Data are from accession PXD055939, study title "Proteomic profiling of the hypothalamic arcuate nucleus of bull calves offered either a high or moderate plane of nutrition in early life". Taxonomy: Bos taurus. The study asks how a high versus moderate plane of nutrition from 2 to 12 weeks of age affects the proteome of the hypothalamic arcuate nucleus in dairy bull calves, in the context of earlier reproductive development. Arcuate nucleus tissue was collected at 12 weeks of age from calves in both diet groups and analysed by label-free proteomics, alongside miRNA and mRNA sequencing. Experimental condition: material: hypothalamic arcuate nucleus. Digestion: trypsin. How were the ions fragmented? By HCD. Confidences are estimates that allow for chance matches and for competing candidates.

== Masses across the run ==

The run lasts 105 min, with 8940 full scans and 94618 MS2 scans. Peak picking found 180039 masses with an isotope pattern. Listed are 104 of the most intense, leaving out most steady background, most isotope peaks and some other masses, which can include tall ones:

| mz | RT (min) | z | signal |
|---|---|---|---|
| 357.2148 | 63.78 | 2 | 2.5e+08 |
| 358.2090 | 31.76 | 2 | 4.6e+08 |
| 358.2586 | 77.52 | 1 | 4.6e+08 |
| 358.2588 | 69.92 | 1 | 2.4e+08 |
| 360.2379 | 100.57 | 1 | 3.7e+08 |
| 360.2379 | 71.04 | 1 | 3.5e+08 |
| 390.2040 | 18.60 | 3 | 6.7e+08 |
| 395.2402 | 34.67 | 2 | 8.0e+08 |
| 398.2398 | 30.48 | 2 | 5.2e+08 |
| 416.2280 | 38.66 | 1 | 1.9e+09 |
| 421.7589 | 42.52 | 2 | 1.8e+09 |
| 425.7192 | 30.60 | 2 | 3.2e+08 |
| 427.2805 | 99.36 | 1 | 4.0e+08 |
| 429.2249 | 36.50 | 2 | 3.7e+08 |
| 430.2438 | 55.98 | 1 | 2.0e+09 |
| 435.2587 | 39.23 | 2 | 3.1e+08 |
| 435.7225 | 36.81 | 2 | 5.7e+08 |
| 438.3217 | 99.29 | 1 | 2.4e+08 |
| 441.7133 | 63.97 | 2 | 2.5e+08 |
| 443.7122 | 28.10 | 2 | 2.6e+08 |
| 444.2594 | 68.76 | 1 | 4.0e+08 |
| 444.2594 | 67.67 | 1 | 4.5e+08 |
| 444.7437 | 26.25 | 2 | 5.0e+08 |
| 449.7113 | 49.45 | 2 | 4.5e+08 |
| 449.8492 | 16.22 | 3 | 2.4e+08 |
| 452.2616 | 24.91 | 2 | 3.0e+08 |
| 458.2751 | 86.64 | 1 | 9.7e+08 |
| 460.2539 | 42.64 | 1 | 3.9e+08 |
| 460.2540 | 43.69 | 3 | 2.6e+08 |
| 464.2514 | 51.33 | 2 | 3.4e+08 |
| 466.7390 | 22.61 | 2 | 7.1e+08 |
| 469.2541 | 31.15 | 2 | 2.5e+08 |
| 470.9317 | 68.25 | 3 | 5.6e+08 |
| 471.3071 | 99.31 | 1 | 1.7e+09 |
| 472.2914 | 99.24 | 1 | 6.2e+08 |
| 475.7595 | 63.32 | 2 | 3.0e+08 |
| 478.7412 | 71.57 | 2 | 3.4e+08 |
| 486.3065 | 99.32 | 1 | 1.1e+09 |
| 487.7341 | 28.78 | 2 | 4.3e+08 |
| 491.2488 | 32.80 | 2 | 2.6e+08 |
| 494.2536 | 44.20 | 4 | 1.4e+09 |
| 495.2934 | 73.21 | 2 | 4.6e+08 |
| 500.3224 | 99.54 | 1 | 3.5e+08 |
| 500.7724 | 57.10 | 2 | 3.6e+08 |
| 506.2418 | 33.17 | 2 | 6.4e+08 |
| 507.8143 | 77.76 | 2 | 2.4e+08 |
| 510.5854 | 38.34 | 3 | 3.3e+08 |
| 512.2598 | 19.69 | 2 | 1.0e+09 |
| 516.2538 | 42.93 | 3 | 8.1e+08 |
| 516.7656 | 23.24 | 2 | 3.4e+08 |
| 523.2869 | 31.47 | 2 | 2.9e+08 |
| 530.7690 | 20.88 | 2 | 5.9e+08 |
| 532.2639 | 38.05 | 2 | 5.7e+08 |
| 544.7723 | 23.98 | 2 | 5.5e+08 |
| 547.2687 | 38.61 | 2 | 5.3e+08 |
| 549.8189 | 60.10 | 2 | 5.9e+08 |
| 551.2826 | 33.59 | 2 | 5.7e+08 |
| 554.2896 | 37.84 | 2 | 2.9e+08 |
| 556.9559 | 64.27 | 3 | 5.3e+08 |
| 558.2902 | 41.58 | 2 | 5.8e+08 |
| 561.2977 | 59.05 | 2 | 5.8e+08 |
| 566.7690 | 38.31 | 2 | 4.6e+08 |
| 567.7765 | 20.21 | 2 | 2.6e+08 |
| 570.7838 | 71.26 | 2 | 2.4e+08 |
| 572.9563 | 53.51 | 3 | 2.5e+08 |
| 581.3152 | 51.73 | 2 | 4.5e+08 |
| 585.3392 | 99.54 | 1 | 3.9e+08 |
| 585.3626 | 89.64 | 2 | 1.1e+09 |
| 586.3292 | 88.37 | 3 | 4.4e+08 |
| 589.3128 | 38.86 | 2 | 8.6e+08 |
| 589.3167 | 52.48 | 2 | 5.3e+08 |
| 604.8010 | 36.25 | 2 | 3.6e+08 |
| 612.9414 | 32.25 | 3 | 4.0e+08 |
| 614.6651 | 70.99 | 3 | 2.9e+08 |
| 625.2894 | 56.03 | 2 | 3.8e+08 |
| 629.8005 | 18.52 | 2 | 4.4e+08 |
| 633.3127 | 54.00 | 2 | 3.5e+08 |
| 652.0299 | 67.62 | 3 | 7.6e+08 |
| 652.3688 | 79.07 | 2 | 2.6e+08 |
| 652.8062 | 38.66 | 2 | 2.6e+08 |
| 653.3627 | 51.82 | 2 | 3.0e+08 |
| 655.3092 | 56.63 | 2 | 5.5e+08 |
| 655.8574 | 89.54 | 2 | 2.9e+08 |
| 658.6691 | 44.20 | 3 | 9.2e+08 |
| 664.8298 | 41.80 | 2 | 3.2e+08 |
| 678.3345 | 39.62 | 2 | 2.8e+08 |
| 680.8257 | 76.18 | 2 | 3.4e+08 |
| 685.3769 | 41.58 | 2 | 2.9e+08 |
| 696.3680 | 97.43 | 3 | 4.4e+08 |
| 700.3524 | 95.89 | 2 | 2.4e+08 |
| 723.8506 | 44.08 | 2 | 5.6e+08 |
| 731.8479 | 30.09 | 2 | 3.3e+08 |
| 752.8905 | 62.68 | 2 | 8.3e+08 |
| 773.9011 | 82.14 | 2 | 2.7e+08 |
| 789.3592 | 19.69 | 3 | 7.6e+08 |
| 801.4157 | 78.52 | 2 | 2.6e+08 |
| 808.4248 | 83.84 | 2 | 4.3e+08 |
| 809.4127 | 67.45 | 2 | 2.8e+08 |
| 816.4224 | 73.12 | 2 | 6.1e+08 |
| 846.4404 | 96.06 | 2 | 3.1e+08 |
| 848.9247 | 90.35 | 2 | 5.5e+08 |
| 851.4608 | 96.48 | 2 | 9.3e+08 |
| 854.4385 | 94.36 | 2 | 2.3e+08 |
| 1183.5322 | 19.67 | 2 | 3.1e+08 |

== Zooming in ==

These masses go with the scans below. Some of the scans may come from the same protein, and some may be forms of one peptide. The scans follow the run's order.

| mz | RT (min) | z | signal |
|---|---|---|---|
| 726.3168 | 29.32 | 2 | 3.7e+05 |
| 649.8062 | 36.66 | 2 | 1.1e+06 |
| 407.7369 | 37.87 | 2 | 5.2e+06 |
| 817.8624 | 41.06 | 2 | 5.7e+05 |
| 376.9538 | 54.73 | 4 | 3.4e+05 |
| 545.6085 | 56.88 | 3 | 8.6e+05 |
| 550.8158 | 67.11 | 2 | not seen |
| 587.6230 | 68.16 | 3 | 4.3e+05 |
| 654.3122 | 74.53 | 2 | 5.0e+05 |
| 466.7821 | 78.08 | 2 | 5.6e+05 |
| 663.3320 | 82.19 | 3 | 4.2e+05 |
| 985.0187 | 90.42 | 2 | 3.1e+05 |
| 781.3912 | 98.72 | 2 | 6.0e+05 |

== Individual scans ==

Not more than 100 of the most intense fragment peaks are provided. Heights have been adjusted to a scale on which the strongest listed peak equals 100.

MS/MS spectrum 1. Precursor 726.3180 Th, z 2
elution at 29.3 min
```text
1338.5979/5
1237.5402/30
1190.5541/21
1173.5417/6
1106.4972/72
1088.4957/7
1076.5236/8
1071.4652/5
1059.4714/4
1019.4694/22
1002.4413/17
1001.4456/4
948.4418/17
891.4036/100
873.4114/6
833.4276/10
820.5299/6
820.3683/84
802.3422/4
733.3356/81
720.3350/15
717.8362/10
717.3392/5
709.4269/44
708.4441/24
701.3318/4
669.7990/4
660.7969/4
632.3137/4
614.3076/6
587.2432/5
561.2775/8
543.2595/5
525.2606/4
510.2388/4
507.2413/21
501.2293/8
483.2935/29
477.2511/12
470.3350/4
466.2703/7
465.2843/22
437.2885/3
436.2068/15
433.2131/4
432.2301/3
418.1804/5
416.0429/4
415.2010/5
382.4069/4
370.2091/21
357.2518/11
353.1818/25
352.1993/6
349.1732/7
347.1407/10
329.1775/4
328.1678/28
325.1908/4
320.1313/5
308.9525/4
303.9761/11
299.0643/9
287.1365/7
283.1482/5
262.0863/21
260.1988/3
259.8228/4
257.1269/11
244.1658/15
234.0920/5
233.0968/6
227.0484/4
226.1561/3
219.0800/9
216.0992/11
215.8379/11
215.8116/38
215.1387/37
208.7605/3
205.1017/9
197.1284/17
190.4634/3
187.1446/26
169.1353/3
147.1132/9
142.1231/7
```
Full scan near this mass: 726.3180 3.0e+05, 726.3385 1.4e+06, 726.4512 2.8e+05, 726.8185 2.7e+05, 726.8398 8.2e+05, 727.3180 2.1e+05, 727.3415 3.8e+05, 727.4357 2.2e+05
Assigned peaks: 262.0863 -> b2, 1190.5541 -> y10, 948.4418 -> y8, 720.3350 -> y6, 477.2511 -> y4, 833.4276 -> y7, 147.1132 -> y1, 1076.5236 -> y9, 1173.5417 -> y10-NH3, 234.0920 -> a2, 1059.4714 -> y9-NH3, 260.1988 -> y2
Assignment: TC(cam)NQDLNEC(cam)GLK - 0.90

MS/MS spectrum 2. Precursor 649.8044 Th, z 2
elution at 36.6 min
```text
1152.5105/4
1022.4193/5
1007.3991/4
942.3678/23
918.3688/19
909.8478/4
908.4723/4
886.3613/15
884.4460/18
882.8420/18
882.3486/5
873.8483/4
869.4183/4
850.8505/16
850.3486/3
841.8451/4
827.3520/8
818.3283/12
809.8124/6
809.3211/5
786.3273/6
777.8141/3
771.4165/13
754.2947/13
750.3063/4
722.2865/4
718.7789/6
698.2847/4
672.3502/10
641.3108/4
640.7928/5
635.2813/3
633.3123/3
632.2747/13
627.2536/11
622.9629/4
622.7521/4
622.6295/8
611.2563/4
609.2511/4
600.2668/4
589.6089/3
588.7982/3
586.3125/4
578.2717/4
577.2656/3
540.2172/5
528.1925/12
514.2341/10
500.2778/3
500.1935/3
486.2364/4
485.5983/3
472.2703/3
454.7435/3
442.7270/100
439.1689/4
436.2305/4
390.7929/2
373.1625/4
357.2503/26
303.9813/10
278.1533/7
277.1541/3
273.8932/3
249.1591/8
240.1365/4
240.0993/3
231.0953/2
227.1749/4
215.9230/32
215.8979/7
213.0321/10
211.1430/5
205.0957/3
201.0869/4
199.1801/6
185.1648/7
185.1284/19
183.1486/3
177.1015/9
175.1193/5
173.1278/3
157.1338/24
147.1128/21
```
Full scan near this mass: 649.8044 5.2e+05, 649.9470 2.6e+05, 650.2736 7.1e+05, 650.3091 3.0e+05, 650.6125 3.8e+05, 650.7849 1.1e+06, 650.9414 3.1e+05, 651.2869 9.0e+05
Assigned peaks: 357.2503 -> y3, 942.3678 -> b8, 147.1128 -> y1, 771.4165 -> y7, 528.1925 -> b4, 627.2536 -> b5, 672.3502 -> y6, 640.7928 -> prec-H2O(2+), 809.3211 -> b7-H2O, 609.2511 -> b5-H2O, 698.2847 -> b6, 908.4723 -> y8, 578.2717 -> y10(2+), 1152.5105 -> b10, 472.2703 -> y4, 454.7435 -> y8(2+), 231.0953 -> b2
Assignment: (ac)-TSC(cam)HVAEDPIK - 0.99

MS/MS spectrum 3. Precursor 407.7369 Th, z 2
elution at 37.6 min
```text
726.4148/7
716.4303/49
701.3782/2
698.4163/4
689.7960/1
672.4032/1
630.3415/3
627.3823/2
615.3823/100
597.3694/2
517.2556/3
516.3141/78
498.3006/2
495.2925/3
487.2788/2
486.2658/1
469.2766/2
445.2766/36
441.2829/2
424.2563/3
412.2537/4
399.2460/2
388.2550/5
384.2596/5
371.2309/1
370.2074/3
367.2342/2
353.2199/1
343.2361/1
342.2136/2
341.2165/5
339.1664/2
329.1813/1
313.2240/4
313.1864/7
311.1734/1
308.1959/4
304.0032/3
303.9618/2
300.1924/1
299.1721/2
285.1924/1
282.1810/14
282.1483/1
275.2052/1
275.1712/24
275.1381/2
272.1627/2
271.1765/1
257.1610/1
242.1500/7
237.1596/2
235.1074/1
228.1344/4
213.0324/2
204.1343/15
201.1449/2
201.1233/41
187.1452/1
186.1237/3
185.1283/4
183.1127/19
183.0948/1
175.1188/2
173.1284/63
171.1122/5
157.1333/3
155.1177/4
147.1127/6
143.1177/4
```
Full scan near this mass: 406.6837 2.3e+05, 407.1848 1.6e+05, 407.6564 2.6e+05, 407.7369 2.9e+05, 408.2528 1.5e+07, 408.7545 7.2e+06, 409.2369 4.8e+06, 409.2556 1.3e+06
Assigned peaks: -
Assignment: unknown
Some peaks fit a peptide that may have been co-isolated: VTVAGLAGK (2+, m/z 408.25): 147.1127 -> y1, 201.1233 -> b2, 204.1343 -> y2, 275.1712 -> y3, 300.1924 -> b3, 371.2309 -> b4, 388.2550 -> y4, 445.2766 -> y5, 516.3141 -> y6, 615.3823 -> y7, 716.4303 -> y8

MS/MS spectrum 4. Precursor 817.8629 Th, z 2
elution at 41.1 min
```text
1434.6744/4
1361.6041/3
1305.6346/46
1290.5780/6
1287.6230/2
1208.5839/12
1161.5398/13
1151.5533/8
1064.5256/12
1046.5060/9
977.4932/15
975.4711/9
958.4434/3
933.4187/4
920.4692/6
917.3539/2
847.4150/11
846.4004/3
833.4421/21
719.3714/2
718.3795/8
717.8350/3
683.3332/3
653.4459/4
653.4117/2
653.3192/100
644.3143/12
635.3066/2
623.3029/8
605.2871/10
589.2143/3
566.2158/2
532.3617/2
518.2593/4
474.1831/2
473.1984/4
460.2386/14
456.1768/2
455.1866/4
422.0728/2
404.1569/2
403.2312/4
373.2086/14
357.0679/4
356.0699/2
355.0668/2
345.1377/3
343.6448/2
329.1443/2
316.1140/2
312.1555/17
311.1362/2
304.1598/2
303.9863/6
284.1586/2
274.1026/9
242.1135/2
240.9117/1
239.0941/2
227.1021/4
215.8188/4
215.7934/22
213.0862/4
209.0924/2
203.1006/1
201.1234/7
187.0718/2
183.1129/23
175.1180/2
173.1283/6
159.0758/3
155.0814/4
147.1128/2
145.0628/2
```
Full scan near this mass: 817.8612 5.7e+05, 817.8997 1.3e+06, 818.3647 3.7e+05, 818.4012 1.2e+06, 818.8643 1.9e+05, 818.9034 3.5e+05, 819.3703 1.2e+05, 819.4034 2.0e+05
Assigned peaks: 1161.5398 -> y10, 847.4150 -> y7, 605.2871 -> y5, 975.4711 -> y8, 1046.5060 -> y9, 274.1026 -> b3, 718.3795 -> y6, 1290.5780 -> y11, 518.2593 -> y4, 403.2312 -> y3, 159.0758 -> b2, 345.1377 -> b4, 589.2143 -> b6, 958.4434 -> y8-NH3, 1361.6041 -> y12, 917.3539 -> b9, 175.1180 -> y1, 304.1598 -> y2, 474.1831 -> b5, 456.1768 -> b5-H2O
Assignment: SAN(deam)AEDAQELSDVER - 0.99

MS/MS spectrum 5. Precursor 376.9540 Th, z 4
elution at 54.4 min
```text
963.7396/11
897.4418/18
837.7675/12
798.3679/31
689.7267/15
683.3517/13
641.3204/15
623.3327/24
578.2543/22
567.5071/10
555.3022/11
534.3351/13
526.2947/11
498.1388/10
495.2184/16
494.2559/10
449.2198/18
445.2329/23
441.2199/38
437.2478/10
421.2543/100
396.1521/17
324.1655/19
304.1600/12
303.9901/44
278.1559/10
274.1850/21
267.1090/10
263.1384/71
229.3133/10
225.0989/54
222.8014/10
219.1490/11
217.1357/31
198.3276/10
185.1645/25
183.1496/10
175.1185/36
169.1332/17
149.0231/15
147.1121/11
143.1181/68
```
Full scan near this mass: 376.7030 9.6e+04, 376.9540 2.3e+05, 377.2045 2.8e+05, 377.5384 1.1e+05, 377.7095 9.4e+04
Assigned peaks: -
Assignment: no confident match

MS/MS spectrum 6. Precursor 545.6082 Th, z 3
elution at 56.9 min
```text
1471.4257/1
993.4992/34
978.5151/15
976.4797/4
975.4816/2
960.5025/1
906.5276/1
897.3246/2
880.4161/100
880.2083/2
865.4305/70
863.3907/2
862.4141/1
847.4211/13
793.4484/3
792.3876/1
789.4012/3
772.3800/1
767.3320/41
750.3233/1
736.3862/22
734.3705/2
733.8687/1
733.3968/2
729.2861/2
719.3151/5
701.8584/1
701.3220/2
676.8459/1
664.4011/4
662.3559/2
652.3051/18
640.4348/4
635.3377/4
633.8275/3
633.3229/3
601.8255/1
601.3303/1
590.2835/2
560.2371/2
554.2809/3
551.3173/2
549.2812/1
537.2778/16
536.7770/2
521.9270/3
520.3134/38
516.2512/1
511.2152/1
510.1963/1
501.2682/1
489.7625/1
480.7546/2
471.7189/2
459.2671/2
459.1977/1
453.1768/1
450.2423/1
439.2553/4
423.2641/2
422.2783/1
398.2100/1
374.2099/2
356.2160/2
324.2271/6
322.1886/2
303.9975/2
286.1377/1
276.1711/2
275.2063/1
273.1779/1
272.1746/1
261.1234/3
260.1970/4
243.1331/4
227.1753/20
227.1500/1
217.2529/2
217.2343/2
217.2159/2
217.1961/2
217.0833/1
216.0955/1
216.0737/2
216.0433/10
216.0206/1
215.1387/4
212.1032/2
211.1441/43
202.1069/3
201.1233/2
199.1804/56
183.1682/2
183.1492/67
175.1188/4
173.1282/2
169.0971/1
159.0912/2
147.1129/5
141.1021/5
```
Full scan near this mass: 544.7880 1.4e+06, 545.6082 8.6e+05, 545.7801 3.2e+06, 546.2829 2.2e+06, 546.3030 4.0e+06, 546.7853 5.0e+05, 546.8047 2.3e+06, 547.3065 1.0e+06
Assigned peaks: 141.1021 -> a2, 147.1129 -> y1, 664.4011 -> y5, 633.8275 -> y10(2+) isotope, 793.4484 -> y6, 633.3229 -> y10(2+), 521.9270 -> y13(3+), 729.2861 -> b7, 551.3173 -> y4, 734.3705 -> y12(2+) isotope, 906.5276 -> y7, 275.2063 -> y2, 701.8584 -> y12-CH4SO(2+), 422.2783 -> y3, 169.0971 -> b2, 676.8459 -> y11(2+), 733.8687 -> y12(2+), 601.3303 -> y10-CH4SO(2+)
Assignment: APNSPDM(ox)LEIEFKK - 0.90

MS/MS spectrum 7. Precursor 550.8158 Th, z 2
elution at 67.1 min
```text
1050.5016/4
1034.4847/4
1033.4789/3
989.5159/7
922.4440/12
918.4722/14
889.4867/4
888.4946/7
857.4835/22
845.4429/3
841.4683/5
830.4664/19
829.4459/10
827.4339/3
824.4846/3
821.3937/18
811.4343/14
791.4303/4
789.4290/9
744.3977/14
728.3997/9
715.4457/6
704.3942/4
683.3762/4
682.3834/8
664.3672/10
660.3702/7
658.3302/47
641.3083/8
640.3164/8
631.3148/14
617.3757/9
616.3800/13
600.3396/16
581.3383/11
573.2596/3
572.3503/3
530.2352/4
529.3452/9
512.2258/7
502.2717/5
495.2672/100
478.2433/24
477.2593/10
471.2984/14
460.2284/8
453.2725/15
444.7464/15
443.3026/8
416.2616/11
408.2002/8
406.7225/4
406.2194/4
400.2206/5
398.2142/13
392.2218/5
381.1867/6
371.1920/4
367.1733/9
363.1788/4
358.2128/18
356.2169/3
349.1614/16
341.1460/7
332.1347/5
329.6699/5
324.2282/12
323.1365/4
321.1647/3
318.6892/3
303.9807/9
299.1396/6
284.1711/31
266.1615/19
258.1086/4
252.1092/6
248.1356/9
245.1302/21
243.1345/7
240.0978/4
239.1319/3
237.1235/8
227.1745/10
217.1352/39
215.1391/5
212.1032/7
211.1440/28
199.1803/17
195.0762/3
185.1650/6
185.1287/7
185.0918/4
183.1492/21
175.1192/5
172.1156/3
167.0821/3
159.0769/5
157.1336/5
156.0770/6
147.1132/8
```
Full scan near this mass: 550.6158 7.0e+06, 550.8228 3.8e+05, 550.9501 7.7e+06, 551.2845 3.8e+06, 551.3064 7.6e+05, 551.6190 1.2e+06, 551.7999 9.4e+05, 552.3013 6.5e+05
Assigned peaks: -
Assignment: no confident match
Some peaks fit a peptide that may have been co-isolated: FPLIEQTYYPNHK (3+, m/z 550.62): 147.1132 -> y1, 245.1302 -> b2, 284.1711 -> y2, 358.2128 -> b3, 398.2142 -> y3, 471.2984 -> b4, 495.2672 -> y4, 600.3396 -> b5, 658.3302 -> y5, 728.3997 -> b6, 821.3937 -> y6, 829.4459 -> b7, 922.4440 -> y7, 1050.5016 -> y8

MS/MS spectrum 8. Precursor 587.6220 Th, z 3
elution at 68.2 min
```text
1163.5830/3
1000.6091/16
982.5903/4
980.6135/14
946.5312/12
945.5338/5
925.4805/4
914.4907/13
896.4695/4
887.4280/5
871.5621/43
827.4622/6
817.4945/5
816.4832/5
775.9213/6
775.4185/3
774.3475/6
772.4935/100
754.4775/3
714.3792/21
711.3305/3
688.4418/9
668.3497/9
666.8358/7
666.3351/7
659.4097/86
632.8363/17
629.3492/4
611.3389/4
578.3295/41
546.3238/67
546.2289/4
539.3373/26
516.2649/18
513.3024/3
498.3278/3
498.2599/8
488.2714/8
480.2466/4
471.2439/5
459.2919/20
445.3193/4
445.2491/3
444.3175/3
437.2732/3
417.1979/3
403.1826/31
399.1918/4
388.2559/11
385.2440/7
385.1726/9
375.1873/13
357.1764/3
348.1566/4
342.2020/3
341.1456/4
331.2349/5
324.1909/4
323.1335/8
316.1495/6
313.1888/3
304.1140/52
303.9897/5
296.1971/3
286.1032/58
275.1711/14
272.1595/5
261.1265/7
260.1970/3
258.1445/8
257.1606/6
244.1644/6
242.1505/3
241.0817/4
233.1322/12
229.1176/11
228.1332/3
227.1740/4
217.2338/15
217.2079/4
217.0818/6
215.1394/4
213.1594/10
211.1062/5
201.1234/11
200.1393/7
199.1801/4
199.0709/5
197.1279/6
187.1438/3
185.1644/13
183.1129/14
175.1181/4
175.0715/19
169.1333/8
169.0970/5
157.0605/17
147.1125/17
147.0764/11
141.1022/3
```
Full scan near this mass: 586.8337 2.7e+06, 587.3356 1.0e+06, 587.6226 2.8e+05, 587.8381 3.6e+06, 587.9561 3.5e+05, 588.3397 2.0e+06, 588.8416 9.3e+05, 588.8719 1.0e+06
Assigned peaks: 147.1125 -> y1, 666.8358 -> y11(2+) isotope, 666.3351 -> y11(2+), 774.3475 -> y6, 887.4280 -> y7, 546.2289 -> y4, 341.1456 -> b3-H2O, 399.1918 -> y3, 1163.5830 -> y9
Assignment: ETQAPAYLIDLM(ox)HDK - 0.90

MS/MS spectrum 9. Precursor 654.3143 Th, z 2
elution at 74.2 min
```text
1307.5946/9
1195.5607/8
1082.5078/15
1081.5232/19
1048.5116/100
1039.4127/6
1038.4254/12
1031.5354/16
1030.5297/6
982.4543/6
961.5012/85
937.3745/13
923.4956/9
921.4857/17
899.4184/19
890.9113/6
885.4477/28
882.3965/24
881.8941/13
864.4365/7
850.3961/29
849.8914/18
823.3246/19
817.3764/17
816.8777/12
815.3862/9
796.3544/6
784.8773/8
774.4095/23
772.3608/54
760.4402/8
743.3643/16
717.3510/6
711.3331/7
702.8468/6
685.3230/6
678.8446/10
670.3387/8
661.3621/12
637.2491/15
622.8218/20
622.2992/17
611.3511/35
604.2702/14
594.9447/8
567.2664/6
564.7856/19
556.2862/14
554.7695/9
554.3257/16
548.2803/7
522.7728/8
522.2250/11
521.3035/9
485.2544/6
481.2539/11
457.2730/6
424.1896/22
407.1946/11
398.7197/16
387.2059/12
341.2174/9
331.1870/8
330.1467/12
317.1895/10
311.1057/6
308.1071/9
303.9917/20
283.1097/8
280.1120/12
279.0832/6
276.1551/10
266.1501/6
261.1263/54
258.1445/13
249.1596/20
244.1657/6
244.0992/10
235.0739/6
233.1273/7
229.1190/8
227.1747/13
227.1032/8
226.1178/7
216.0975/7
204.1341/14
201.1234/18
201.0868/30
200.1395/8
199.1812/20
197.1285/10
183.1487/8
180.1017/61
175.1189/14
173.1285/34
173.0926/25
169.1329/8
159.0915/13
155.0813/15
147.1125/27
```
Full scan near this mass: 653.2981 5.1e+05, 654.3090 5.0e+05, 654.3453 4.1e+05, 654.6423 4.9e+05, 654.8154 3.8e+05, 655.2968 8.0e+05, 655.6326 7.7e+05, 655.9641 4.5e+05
Assigned peaks: -
Assignment: no reliable match
Some peaks fit a peptide that may have been co-isolated: ILC(cam)FYGPPGVGK (2+, m/z 654.35): 147.1125 -> y1, 204.1341 -> y2, 227.1747 -> b2, 387.2059 -> b3, 554.3257 -> y6, 611.3511 -> y7, 774.4095 -> y8, 921.4857 -> y9

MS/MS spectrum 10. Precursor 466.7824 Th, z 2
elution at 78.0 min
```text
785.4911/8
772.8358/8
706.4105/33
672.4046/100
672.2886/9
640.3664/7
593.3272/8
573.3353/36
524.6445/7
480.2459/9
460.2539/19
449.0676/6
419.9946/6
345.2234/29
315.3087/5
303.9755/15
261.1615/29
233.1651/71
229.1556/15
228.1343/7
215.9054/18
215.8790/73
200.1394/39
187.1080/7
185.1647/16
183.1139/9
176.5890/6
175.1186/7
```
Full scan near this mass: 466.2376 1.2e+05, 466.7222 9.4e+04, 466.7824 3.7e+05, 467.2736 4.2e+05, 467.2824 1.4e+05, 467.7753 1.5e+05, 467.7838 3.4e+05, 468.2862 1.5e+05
Assigned peaks: 672.4046 -> y6, 233.1651 -> a2, 573.3353 -> y5, 345.2234 -> y3, 261.1615 -> b2, 460.2539 -> y4, 785.4911 -> y7, 175.1186 -> y1
Assignment: FIVIDGLR - 0.99

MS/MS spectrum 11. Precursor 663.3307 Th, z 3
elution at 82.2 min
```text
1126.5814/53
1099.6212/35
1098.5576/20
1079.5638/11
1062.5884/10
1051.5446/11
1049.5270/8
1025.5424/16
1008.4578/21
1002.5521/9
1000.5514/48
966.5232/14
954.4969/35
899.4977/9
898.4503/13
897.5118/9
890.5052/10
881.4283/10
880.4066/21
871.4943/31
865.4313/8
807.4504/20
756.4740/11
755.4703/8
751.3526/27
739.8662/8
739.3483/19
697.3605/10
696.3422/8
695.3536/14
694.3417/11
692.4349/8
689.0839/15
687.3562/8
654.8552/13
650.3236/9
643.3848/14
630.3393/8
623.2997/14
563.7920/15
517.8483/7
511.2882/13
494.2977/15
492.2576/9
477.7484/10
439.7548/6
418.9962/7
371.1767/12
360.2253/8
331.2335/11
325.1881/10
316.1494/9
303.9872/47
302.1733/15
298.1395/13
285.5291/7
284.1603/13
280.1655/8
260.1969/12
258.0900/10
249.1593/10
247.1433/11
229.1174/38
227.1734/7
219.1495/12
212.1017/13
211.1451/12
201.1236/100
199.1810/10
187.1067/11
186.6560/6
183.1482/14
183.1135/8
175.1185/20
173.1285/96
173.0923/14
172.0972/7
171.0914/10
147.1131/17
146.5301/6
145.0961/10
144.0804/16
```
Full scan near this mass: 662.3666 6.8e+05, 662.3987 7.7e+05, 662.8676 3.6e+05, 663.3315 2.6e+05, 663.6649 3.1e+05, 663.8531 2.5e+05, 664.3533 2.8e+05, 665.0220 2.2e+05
Assigned peaks: 751.3526 -> y7, 880.4066 -> y8, 1008.4578 -> y9, 175.1185 -> y1, 739.3483 -> y13(2+), 623.2997 -> y5, 284.1603 -> b3, 511.2882 -> b5, 187.1067 -> b2, 694.3417 -> y6, 492.2576 -> y4, 630.3393 -> y6-CH4SO, 687.3562 -> y7-CH4SO
Assignment: VSPNLPC(cam)IVQEGAMVM(ox)AR - 0.85

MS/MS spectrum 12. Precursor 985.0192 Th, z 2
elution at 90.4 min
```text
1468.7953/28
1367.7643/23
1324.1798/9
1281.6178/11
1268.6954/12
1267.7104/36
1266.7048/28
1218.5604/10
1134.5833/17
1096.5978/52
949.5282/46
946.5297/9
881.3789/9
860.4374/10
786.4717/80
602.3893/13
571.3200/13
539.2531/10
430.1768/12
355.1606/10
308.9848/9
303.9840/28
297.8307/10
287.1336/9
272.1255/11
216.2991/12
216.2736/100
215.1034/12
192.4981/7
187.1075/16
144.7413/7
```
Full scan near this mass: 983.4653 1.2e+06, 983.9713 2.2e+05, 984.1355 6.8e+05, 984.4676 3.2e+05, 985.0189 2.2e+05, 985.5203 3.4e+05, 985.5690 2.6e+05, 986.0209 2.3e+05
Assigned peaks: 786.4717 -> y8, 1096.5978 -> y10, 949.5282 -> y9, 1267.7104 -> y12 isotope, 1266.7048 -> y12, 1468.7953 -> y14, 1367.7643 -> y13, 187.1075 -> a2, 602.3893 -> y6, 215.1034 -> b2, 272.1255 -> b3, 355.1606 -> b4-H2O, 287.1336 -> internal GTQ
Assignment: DVGTQTTGLFYPSGTLLAK - 0.99

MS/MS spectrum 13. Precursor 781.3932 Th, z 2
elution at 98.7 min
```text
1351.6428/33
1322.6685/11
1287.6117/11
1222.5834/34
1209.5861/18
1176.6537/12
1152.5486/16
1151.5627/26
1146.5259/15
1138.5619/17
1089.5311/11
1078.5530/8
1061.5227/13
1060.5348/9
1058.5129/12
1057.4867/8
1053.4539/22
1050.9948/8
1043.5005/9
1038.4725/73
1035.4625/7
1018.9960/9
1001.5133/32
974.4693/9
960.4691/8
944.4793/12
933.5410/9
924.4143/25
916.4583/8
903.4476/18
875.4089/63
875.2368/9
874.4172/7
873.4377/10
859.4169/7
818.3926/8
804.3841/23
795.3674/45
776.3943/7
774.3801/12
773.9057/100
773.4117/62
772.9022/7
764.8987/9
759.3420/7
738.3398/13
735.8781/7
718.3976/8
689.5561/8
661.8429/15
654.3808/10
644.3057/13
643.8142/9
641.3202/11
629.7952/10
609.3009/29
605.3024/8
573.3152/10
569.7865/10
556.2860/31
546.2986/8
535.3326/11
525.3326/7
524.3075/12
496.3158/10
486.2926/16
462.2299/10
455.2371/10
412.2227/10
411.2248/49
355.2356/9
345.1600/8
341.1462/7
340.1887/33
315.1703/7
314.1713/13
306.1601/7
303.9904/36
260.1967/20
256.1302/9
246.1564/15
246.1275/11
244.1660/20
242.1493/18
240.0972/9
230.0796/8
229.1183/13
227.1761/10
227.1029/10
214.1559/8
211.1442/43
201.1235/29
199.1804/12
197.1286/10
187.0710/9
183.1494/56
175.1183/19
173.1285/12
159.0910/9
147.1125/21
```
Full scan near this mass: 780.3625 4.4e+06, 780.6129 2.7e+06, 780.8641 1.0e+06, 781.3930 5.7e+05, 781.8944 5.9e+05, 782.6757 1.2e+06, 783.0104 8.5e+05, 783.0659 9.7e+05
Assigned peaks: 1038.4725 -> y8, 875.4089 -> y7, 183.1494 -> a2, 411.2248 -> b4, 211.1442 -> b2, 1222.5834 -> y10, 340.1887 -> b3, 1351.6428 -> y11, 556.2860 -> y4, 1151.5627 -> y9, 175.1183 -> y1, 246.1564 -> y2, 314.1713 -> internal LEA, 524.3075 -> b5, 873.4377 -> b8-H2O, 496.3158 -> a5, 818.3926 -> y6
Assignment: PLEALYGFDYFAR - 0.90

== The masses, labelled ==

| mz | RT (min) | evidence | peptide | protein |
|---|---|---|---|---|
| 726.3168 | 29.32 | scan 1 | TC(cam)NQDLNEC(cam)GLK | NPNT |
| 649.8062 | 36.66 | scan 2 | (ac)-TSC(cam)HVAEDPIK | ASPA |
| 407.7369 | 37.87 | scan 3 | unknown | - |
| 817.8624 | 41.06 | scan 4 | SAN(deam)AEDAQELSDVER | S100A14 |
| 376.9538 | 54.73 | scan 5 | unknown | - |
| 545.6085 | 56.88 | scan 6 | APNSPDM(ox)LEIEFKK | ASS1 |
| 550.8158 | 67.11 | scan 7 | unknown | - |
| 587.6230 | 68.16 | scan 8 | ETQAPAYLIDLM(ox)HDK | KIFAP3 |
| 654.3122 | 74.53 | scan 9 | unknown | - |
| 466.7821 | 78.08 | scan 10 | FIVIDGLR | LRRC8A |
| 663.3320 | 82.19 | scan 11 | VSPNLPC(cam)IVQEGAMVM(ox)AR | PYCR3 |
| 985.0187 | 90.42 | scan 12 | DVGTQTTGLFYPSGTLLAK | DZANK1 |
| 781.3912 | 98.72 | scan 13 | PLEALYGFDYFAR | BPHL |